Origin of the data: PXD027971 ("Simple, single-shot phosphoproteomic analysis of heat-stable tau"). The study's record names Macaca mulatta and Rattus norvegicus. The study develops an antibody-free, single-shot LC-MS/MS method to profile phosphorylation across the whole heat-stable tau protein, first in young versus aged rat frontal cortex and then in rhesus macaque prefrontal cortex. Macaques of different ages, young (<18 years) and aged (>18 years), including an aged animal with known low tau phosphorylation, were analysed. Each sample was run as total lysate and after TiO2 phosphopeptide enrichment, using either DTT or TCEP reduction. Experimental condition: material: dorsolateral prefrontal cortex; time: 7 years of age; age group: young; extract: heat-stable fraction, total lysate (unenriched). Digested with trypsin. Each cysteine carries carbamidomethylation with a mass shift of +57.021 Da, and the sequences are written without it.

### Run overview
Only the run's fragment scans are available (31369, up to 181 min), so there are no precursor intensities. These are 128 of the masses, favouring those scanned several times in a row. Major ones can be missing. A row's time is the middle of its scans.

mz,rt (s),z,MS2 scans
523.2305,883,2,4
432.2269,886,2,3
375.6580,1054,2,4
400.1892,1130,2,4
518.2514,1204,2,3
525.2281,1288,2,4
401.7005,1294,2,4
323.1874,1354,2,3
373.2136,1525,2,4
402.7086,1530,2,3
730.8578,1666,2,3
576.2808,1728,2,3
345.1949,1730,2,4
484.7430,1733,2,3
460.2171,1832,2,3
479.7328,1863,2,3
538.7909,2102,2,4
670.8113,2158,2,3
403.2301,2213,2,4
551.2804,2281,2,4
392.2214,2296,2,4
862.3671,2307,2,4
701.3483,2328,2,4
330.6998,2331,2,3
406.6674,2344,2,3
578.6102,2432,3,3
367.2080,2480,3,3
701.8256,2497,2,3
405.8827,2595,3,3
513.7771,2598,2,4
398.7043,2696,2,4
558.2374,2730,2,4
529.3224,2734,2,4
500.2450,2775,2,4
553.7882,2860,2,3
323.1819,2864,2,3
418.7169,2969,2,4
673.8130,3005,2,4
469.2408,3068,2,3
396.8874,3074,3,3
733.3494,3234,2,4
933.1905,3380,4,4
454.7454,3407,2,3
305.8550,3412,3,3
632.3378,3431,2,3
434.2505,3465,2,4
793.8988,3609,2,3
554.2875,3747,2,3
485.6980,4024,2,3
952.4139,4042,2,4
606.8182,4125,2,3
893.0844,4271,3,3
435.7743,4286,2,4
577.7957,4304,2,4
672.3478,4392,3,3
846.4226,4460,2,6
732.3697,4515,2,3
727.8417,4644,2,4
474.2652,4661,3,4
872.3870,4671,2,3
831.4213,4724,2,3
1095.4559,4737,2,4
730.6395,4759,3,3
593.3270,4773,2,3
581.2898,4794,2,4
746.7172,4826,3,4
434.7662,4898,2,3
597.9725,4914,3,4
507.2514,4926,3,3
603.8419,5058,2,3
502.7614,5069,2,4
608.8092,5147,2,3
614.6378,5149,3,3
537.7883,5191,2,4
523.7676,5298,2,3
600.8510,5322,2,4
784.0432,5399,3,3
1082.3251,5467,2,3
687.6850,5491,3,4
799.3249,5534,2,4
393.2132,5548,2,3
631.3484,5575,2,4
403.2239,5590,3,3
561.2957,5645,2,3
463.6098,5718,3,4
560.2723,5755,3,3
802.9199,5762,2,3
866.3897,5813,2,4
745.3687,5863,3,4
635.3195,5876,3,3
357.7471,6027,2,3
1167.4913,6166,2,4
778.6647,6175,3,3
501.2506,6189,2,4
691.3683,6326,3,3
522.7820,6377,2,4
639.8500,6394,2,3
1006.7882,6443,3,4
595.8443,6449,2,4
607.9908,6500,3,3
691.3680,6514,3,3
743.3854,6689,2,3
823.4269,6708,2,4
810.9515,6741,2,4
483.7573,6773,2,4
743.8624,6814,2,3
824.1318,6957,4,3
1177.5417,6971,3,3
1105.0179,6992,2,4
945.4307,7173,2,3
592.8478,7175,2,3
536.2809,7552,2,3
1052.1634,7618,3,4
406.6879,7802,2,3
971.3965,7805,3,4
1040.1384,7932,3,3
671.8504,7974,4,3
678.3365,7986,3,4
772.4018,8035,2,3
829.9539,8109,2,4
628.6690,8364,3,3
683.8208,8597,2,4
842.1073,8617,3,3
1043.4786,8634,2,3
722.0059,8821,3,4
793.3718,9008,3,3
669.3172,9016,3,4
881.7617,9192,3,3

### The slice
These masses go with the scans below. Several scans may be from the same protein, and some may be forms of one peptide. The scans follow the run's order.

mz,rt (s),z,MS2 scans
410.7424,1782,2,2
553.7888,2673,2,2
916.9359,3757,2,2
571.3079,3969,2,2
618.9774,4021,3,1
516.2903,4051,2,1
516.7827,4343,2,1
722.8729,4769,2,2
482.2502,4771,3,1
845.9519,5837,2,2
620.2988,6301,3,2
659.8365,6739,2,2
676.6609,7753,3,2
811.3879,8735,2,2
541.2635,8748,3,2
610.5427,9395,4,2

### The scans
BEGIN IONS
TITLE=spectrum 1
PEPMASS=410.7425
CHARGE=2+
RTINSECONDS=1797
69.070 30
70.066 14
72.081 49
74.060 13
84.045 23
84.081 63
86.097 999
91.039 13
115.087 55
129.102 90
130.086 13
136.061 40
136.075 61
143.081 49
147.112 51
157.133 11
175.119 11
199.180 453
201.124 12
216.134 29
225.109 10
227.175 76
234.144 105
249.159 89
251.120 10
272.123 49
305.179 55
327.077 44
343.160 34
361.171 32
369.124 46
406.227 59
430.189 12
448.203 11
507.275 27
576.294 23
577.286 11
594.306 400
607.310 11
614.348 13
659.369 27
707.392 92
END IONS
Assigned peaks: [(74.060, "immonium T"), (84.081, "immonium K-NH3"), (86.097, "immonium L/I"), (129.102, "y1-H2O"), (130.086, "y1-NH3"), (147.112, "y1"), (199.180, "a2"), (201.124, "internal IS"), (216.134, "y2-H2O"), (227.175, "b2"), (234.144, "y2"), (305.179, "y3"), (361.171, "internal STTA"), (406.227, "y4"), (507.275, "y5"), (576.294, "y6-H2O"), (594.306, "y6"), (707.392, "y7")]
Top candidate: IISTTASK
ID confidence: firm
Protein: VAMP associated protein B and C (VAPB, F7ATW4)

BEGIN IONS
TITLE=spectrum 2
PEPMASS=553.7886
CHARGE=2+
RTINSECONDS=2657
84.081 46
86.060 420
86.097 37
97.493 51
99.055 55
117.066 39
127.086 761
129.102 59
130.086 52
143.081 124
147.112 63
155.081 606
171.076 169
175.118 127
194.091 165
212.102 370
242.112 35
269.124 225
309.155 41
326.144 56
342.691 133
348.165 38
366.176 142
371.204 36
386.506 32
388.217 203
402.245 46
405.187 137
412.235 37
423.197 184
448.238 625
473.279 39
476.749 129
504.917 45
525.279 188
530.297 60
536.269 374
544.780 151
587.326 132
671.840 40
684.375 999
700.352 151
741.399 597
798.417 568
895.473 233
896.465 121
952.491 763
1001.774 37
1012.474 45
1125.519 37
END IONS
Assigned peaks: [(127.086, "a2"), (155.081, "b2"), (175.118, "y1"), (194.091, "b3-H2O"), (212.102, "b3"), (269.124, "internal GPGG"), (309.155, "b4"), (342.691, "y8²⁺"), (348.165, "b5-H2O"), (366.176, "b5"), (371.204, "y9²⁺"), (402.245, "y4"), (405.187, "b6-H2O"), (423.197, "b6"), (448.238, "y11²⁺"), (473.279, "y5"), (476.749, "y12²⁺"), (525.279, "y13²⁺"), (530.297, "y6"), (544.780, "prec-H2O²⁺"), (587.326, "y7"), (684.375, "y8"), (741.399, "y9"), (798.417, "y10"), (895.473, "y11"), (952.491, "y12")]
Top candidate: GPGPGGPGGAGVAR
ID confidence: firm
Protein: Neurogranin (NRGN, F6THG0)

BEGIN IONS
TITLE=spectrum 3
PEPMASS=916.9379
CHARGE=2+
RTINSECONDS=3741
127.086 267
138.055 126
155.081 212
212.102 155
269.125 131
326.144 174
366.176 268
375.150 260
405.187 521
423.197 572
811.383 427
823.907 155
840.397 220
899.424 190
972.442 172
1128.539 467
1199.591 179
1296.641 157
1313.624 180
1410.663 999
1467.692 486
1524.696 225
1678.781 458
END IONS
Assigned peaks: [(127.086, "a2"), (155.081, "b2"), (212.102, "b3"), (269.125, "internal GPGG"), (366.176, "b5"), (375.150, "y4"), (405.187, "b6-H2O"), (423.197, "b6"), (811.383, "y21²⁺"), (972.442, "y12"), (1128.539, "y14"), (1313.624, "y17"), (1410.663, "y18"), (1467.692, "y19"), (1524.696, "y20"), (1678.781, "y22")]
Top candidate: GPGPGGPGGAGVAR(me)GGAGGGPSGD
ID confidence: speculative
Protein: Neurogranin (NRGN, F6THG0), if the peptide is right

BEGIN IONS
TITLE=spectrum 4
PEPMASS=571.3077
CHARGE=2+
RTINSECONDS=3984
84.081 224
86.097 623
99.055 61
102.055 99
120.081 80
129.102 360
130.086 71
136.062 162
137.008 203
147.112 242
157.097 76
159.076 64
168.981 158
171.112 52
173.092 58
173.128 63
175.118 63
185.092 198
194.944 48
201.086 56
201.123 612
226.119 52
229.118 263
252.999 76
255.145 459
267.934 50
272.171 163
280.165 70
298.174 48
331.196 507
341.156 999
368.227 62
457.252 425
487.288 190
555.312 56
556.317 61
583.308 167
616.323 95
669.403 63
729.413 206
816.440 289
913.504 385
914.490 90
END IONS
Assigned peaks: [(84.081, "immonium K-NH3"), (86.097, "immonium L/I"), (102.055, "immonium E"), (129.102, "y1-H2O"), (130.086, "y1-NH3"), (147.112, "y1"), (157.097, "internal GV"), (185.092, "internal PS"), (201.123, "a2"), (229.118, "b2"), (298.174, "a3"), (331.196, "y3"), (457.252, "y9²⁺"), (487.288, "y5"), (583.308, "internal PSLEGV"), (616.323, "y6"), (729.413, "y7"), (816.440, "y8"), (913.504, "y9")]
Top candidate: VEPSLEGVPSK
ID confidence: firm
Protein: Ermin (ERMN, A0A1D5Q5I2)

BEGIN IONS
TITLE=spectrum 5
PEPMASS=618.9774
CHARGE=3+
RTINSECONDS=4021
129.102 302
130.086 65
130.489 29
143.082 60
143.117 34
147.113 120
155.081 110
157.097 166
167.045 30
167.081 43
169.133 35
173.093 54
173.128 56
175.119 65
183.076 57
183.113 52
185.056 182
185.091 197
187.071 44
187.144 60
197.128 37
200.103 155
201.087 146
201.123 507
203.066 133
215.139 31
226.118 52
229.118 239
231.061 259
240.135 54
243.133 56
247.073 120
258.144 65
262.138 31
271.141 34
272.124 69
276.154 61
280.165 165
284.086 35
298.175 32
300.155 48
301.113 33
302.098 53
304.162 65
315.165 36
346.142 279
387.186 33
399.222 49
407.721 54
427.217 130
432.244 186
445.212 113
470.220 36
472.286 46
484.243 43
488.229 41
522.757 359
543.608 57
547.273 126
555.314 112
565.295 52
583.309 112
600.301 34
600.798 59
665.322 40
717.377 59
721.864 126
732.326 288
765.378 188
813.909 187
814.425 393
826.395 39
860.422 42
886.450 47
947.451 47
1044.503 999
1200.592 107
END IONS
Relative to scan 4, this peptide measures about 713.31 Da heavier. Shared peaks include that scan's b2. Shifted by that mass, divided by the ion's charge: scan 4's y1 to 860.422 (y7 here), y3 to 1044.503 (y9 here), y5 to 1200.592 (y11 here), y9²⁺ to 813.909 (y15²⁺ here).
Assigned peaks: [(175.119, "y1"), (201.123, "a2"), (229.118, "b2"), (298.175, "a3"), (300.155, "internal LEG"), (304.162, "y2"), (387.186, "internal SLEG"), (399.222, "internal LEGV"), (427.217, "internal EPSL"), (484.243, "internal PSLEG"), (522.757, "y9²⁺"), (583.309, "internal PSLEGV"), (600.798, "y11²⁺"), (665.322, "y12²⁺"), (721.864, "y13²⁺"), (732.326, "y6"), (765.378, "y14²⁺"), (813.909, "y15²⁺"), (860.422, "y7"), (947.451, "y8"), (1044.503, "y9"), (1200.592, "y11")]
Top candidate: VEPSLEGVPSKGNQEER
ID confidence: firm
Protein: Ermin (ERMN, A0A1D5Q5I2)
Looks chimeric with: DDAQAAEAEANKKDEAPVADGVEK (4+), giving y1 147.113, b2 231.061, y2 276.154, b3 302.098, y4 432.244, y5 547.273, y7 717.377, y8 814.425

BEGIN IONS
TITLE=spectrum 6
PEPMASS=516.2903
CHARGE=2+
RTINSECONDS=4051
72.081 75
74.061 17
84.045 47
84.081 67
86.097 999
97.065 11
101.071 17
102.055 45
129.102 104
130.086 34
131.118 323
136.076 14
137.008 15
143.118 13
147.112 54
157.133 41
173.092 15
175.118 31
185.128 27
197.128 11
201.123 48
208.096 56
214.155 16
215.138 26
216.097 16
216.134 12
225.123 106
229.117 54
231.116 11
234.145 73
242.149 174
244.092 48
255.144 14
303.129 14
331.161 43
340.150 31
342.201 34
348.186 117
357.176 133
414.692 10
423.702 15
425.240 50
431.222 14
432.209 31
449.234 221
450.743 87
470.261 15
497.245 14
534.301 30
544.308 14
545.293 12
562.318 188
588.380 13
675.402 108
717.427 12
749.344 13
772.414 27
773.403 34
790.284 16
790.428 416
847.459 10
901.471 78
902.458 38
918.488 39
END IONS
Assigned peaks: [(74.061, "immonium T"), (84.045, "immonium Q-NH3"), (84.081, "immonium K-NH3"), (86.097, "immonium L/I"), (101.071, "immonium Q"), (129.102, "y1-H2O"), (130.086, "y1-NH3"), (147.112, "y1"), (197.128, "internal LT-H2O"), (201.123, "internal DI-CO"), (214.155, "a2"), (215.138, "internal LT"), (216.097, "internal TN"), (216.134, "y2-H2O"), (225.123, "y4²⁺"), (229.117, "internal DI"), (234.145, "y2"), (242.149, "b2"), (244.092, "internal QD"), (303.129, "internal TNS"), (331.161, "y3-NH3"), (340.150, "b3-NH3"), (342.201, "internal DIL"), (348.186, "y3"), (357.176, "b3"), (431.222, "y4-H2O"), (432.209, "y4-NH3"), (449.234, "y4"), (450.743, "y8-H2O²⁺"), (470.261, "b4"), (544.308, "y5-H2O"), (545.293, "y5-NH3"), (562.318, "y5"), (675.402, "y6"), (772.414, "y7-H2O"), (773.403, "y7-NH3"), (790.428, "y7"), (918.488, "y8")]
Top candidate: LQDILTNSK
ID confidence: firm
Protein: GRIP1-associated protein 1 (EGK_20479, A0A8J8YEX6)

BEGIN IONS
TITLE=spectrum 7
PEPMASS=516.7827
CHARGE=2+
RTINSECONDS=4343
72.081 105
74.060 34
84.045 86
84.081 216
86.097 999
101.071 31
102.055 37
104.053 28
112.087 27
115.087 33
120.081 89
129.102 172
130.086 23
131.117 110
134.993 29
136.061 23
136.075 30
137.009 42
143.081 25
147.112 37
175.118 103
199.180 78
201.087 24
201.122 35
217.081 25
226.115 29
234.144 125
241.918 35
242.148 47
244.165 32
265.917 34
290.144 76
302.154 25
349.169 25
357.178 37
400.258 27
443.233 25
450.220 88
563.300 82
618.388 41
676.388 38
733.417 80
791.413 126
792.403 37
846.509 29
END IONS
Compared with scan 6, the neutral mass is about 0.98 Da heavier. The peaks in common include that scan's b2, b3, y1 and y2. Moved by the same mass: scan 6's y3 to 349.169, y4 to 450.220, y5 to 563.300, y6 to 676.388, y7 to 791.413.
Assigned peaks: [(74.060, "immonium T"), (84.045, "immonium Q-NH3"), (84.081, "immonium K-NH3"), (86.097, "immonium L/I"), (101.071, "immonium Q"), (129.102, "y1-H2O"), (130.086, "y1-NH3"), (147.112, "y1"), (217.081, "internal TN(deam)"), (234.144, "y2"), (242.148, "b2"), (349.169, "y3"), (357.178, "b3"), (450.220, "y4"), (563.300, "y5"), (676.388, "y6"), (791.413, "y7")]
Top candidate: LQDILTN(deam)SK
ID confidence: firm
Protein: GRIP1-associated protein 1 (EGK_20479, A0A8J8YEX6)

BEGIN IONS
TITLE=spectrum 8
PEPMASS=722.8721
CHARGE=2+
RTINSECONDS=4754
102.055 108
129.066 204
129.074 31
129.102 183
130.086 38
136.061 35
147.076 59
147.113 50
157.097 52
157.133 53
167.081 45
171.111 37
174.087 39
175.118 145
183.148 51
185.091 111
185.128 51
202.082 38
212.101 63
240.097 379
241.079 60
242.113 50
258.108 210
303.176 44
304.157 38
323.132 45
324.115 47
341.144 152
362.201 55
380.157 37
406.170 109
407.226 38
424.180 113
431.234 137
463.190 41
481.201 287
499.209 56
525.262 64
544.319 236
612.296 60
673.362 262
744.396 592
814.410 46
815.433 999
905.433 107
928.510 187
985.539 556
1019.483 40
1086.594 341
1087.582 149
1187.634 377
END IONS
Assigned peaks: [(102.055, "a1"), (157.133, "internal LA-CO"), (171.111, "internal GL"), (175.118, "y1"), (185.128, "internal LA"), (240.097, "b2-H2O"), (241.079, "b2-NH3"), (258.108, "b2"), (303.176, "y2"), (341.144, "b3-H2O"), (431.234, "y3"), (499.209, "b5-H2O"), (544.319, "y4"), (612.296, "b6-H2O"), (673.362, "y5"), (744.396, "y6"), (815.433, "y7"), (928.510, "y8"), (985.539, "y9"), (1086.594, "y10"), (1187.634, "y11")]
Top candidate: EQTTGLAAELQQR
ID confidence: firm
Protein: GRIP1-associated protein 1 (EGK_20479, A0A8J8YEX6)

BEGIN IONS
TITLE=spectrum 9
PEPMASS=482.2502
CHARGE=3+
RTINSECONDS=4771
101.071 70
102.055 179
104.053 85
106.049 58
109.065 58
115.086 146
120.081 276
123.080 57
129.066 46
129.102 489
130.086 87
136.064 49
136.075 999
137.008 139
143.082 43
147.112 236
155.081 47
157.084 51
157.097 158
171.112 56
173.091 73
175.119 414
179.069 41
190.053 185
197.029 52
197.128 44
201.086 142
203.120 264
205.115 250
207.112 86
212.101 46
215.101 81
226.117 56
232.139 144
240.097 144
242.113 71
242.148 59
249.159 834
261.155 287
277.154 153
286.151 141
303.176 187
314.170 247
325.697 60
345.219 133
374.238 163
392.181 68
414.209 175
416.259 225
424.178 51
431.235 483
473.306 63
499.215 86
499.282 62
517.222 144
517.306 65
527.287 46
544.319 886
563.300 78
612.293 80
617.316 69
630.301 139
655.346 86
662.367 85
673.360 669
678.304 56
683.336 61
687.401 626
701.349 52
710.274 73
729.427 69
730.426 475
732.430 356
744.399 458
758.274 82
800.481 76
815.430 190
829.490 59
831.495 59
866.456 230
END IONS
The same neutral mass as scan 8, at another charge and at about the same time. Recurring here: that scan's y1, y2, y3, y4, y5, y6 and y7.
Assigned peaks: [(101.071, "immonium Q"), (102.055, "a1"), (175.119, "y1"), (240.097, "b2-H2O"), (242.148, "internal GLA"), (286.151, "y2-NH3"), (303.176, "y2"), (314.170, "internal AEL"), (414.209, "y3-NH3"), (431.235, "y3"), (499.215, "b5-H2O"), (517.222, "b5"), (527.287, "y4-NH3"), (544.319, "y4"), (612.293, "b6-H2O"), (630.301, "b6"), (655.346, "y5-H2O"), (673.360, "y5"), (683.336, "b7-H2O"), (701.349, "b7"), (744.399, "y6"), (815.430, "y7")]
Top candidate: EQTTGLAAELQQR
ID confidence: firm
Protein: GRIP1-associated protein 1 (EGK_20479, A0A8J8YEX6)

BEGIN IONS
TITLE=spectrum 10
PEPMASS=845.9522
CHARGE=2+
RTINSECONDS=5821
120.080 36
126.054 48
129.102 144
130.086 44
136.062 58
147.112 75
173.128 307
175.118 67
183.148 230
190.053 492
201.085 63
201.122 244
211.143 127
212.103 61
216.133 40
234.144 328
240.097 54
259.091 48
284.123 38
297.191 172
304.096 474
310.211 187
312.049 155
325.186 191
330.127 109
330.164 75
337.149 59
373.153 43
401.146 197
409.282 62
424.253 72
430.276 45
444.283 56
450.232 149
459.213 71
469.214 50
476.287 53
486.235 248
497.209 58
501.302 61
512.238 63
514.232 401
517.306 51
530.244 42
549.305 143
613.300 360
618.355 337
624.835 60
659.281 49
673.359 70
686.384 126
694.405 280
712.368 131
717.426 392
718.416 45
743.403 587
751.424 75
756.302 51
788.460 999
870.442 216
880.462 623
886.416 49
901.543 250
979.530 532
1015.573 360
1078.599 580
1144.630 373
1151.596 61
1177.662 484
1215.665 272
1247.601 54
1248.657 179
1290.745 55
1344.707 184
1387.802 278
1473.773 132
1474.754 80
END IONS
Assigned peaks: [(129.102, "y1-H2O"), (130.086, "y1-NH3"), (147.112, "y1"), (173.128, "internal IS-CO"), (183.148, "internal PI-CO"), (190.053, "b1"), (201.122, "internal IS"), (211.143, "internal PI"), (212.103, "internal NP"), (216.133, "y2-H2O"), (234.144, "y2"), (240.097, "b2-CH4SO"), (304.096, "b2"), (310.211, "internal PIV"), (325.186, "internal NPI"), (337.149, "b3-CH4SO"), (373.153, "a3"), (401.146, "b3"), (409.282, "internal PIVV"), (424.253, "internal NPIV"), (444.283, "y4"), (450.232, "b4-CH4SO"), (486.235, "a4"), (497.209, "b4-NH3"), (501.302, "y5"), (514.232, "b4"), (549.305, "b5-CH4SO"), (613.300, "b5"), (686.384, "y8"), (694.405, "y15²⁺"), (712.368, "b6"), (743.403, "y9"), (751.424, "y16²⁺"), (880.462, "y10"), (979.530, "y11"), (1078.599, "y12"), (1177.662, "y13"), (1290.745, "y14"), (1387.802, "y15")]
Top candidate: (ac)-M(ox)NPIVVVHGGGAGPISK
ID confidence: firm
Protein: Isoaspartyl peptidase/L-asparaginase (ASRGL1, F6SYY2)

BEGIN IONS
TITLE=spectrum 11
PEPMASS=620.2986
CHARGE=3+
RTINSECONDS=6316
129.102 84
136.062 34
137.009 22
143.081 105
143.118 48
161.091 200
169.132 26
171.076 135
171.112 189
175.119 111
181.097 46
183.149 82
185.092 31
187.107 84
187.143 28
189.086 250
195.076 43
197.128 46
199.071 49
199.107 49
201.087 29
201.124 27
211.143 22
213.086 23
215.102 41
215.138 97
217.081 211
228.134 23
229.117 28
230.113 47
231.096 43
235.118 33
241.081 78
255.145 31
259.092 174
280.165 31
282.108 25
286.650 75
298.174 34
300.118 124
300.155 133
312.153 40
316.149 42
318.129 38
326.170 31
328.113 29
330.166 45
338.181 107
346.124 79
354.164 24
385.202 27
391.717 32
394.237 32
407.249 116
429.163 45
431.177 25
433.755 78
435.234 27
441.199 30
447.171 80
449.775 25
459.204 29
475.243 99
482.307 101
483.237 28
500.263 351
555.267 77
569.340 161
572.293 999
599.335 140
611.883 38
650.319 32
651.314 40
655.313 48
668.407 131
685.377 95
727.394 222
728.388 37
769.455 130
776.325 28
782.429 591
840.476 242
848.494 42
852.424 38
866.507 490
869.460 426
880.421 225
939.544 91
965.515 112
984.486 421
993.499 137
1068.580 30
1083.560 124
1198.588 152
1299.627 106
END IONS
Assigned peaks: [(161.091, "a2"), (171.076, "b2-H2O"), (175.119, "y1"), (183.149, "internal PL-CO"), (185.092, "internal SP"), (187.107, "internal DV-CO"), (187.143, "internal LT-CO"), (189.086, "b2"), (197.128, "internal LT-H2O"), (199.071, "internal SE-H2O"), (211.143, "internal PL"), (215.102, "internal DV"), (215.138, "internal LT"), (217.081, "internal SE"), (231.096, "internal EE-CO"), (235.118, "internal PH"), (241.081, "internal EE-H2O"), (259.092, "internal EE"), (280.165, "internal SPL-H2O"), (286.650, "y4²⁺"), (298.174, "internal SPL"), (300.118, "b3-H2O"), (312.153, "internal LTD-H2O"), (316.149, "internal TDV"), (318.129, "b3"), (328.113, "internal SEE-H2O"), (330.166, "internal LTD"), (338.181, "y2"), (346.124, "internal SEE"), (391.717, "y6²⁺"), (429.163, "b4-H2O"), (431.177, "internal TDVD"), (435.234, "y7²⁺"), (447.171, "b4"), (459.204, "internal SEEL"), (475.243, "y3"), (555.267, "y4-NH3"), (572.293, "y4"), (650.319, "y11²⁺"), (685.377, "y5"), (776.325, "b7"), (782.429, "y6"), (869.460, "y7"), (984.486, "y8"), (1083.560, "y9"), (1198.588, "y10"), (1299.627, "y11")]
Top candidate: TSEELTDVDSPLPHYR
ID confidence: firm
Protein: Ermin (ERMN, A0A1D5Q5I2)

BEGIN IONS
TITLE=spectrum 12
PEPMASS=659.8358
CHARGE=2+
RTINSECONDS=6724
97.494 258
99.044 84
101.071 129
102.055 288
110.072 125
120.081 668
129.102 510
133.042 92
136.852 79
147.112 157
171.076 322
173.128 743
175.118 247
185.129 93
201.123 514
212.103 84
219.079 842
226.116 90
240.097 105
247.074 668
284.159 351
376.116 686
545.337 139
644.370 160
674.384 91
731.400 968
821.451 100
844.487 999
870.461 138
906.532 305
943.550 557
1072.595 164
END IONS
Assigned peaks: [(101.071, "immonium Q"), (102.055, "immonium E"), (173.128, "internal LS-CO"), (175.118, "y1"), (201.123, "internal LS"), (219.079, "a2"), (247.074, "b2"), (376.116, "b3"), (644.370, "y5"), (731.400, "y6"), (844.487, "y7"), (943.550, "y8"), (1072.595, "y9")]
Top candidate: DMEVLSQEIVR
ID confidence: firm
Protein: GRIP1-associated protein 1 (EGK_20479, A0A8J8YEX6)

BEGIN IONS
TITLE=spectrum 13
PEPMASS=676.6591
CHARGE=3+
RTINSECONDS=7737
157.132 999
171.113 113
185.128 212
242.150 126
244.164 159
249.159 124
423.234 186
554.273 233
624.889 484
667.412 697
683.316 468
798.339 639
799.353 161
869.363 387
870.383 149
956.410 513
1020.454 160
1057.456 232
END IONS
Assigned peaks: [(157.132, "a2"), (185.128, "b2"), (242.150, "internal LQ"), (423.234, "y3"), (554.273, "y4"), (683.316, "y5"), (798.339, "y6"), (956.410, "y8"), (1057.456, "y9")]
Top candidate: AITDLSLQETSADEMTFR
ID confidence: good
Protein: Ermin (ERMN, A0A1D5Q5I2)

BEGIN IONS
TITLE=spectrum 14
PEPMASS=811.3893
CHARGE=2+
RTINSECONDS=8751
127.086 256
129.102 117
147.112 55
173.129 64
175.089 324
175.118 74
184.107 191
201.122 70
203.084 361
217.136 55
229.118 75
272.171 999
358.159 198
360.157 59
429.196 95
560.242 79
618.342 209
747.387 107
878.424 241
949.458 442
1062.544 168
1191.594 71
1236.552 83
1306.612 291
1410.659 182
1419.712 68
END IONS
Assigned peaks: [(129.102, "y1-H2O"), (147.112, "y1"), (175.089, "a2"), (201.122, "internal LD-CO"), (203.084, "b2"), (229.118, "internal LD"), (358.159, "internal LDE"), (360.157, "internal MLD"), (429.196, "internal DELA"), (618.342, "y5"), (747.387, "y6"), (878.424, "y7"), (949.458, "y8"), (1062.544, "y9"), (1191.594, "y10"), (1306.612, "y11")]
Top candidate: AMLDELAMETLQEK
ID confidence: good
Protein: GRIP1-associated protein 1 (EGK_20479, A0A8J8YEX6)

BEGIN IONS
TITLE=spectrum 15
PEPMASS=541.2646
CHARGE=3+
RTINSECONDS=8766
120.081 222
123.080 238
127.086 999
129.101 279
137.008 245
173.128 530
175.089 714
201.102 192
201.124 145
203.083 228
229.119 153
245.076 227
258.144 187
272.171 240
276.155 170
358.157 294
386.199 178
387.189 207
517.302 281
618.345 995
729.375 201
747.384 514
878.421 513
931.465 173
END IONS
Same neutral mass as scan 14, at another charge and at about the same time. Recurring here: scan 14's b2, y5, y6 and y7.
Assigned peaks: [(129.101, "y1-H2O"), (175.089, "a2"), (201.124, "internal LD-CO"), (203.083, "b2"), (229.119, "internal LD"), (245.076, "internal DE"), (258.144, "y2-H2O"), (276.155, "y2"), (358.157, "internal LDE"), (386.199, "y3-H2O"), (387.189, "y3-NH3"), (517.302, "y4"), (618.345, "y5"), (729.375, "y6-H2O"), (747.384, "y6"), (878.421, "y7"), (931.465, "y8-H2O")]
Top candidate: AMLDELAMETLQEK
ID confidence: good
Protein: GRIP1-associated protein 1 (EGK_20479, A0A8J8YEX6)

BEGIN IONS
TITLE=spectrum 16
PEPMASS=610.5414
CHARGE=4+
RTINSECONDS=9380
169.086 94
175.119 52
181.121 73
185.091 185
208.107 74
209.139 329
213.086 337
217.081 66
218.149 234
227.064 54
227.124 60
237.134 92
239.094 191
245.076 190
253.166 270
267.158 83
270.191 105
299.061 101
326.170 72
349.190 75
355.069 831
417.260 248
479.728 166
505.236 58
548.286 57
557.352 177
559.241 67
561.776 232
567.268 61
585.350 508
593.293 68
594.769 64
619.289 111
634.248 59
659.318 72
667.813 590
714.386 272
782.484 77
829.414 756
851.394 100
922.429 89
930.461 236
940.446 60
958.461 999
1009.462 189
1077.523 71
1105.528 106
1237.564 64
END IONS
Assigned peaks: [(185.091, "internal PD-CO"), (213.086, "internal PD"), (217.081, "internal ED-CO"), (218.149, "y2"), (227.064, "internal ED-H2O"), (245.076, "internal ED"), (253.166, "b2-NH3"), (270.191, "b2"), (326.170, "internal PDL"), (349.190, "y3"), (417.260, "b3"), (479.728, "b8²⁺"), (505.236, "y9²⁺"), (557.352, "a5"), (561.776, "y10²⁺"), (585.350, "b5"), (619.289, "y11²⁺"), (667.813, "y12²⁺"), (714.386, "b6"), (829.414, "b7"), (851.394, "y7"), (922.429, "y8"), (930.461, "a8"), (940.446, "b8-H2O"), (958.461, "b8"), (1009.462, "y9"), (1105.528, "b9"), (1237.564, "y11")]
Top candidate: LRFPAEDEFPDLSAHNNHMAK
ID confidence: firm
Protein: Creatine kinase B-type (CKB, A0A1D5RHN0)

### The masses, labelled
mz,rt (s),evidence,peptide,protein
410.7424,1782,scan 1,IISTTASK,VAPB
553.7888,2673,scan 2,GPGPGGPGGAGVAR,NRGN
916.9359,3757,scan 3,GPGPGGPGGAGVAR(me)GGAGGGPSGD (only a guess),"NRGN, if the peptide is right"
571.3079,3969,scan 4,VEPSLEGVPSK,ERMN
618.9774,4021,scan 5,VEPSLEGVPSKGNQEER,ERMN
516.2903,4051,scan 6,LQDILTNSK,GRIP1-associated protein 1 (A0A8J8YEX6)
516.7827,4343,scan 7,LQDILTN(deam)SK,GRIP1-associated protein 1 (A0A8J8YEX6)
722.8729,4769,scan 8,EQTTGLAAELQQR,GRIP1-associated protein 1 (A0A8J8YEX6)
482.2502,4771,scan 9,EQTTGLAAELQQR,GRIP1-associated protein 1 (A0A8J8YEX6)
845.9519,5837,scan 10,(ac)-M(ox)NPIVVVHGGGAGPISK,ASRGL1
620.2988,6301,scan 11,TSEELTDVDSPLPHYR,ERMN
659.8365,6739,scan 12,DMEVLSQEIVR,GRIP1-associated protein 1 (A0A8J8YEX6)
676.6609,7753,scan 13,AITDLSLQETSADEMTFR,ERMN
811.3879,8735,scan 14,AMLDELAMETLQEK,GRIP1-associated protein 1 (A0A8J8YEX6)
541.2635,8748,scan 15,AMLDELAMETLQEK,GRIP1-associated protein 1 (A0A8J8YEX6)
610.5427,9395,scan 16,LRFPAEDEFPDLSAHNNHMAK,CKB

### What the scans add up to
- Scans 4, 5, 11 and 13: 4 peptides of Ermin (ERMN, A0A1D5Q5I2). These scans cover residues 65-97 and 129-146 of its 320 residues.
- Scans 6, 7, 8, 9, 12, 14 and 15: 4 peptides of GRIP1-associated protein 1 (EGK_20479, A0A8J8YEX6). These scans cover residues 361-373, 431-444, 632-640 and 812-822 of its 841 residues.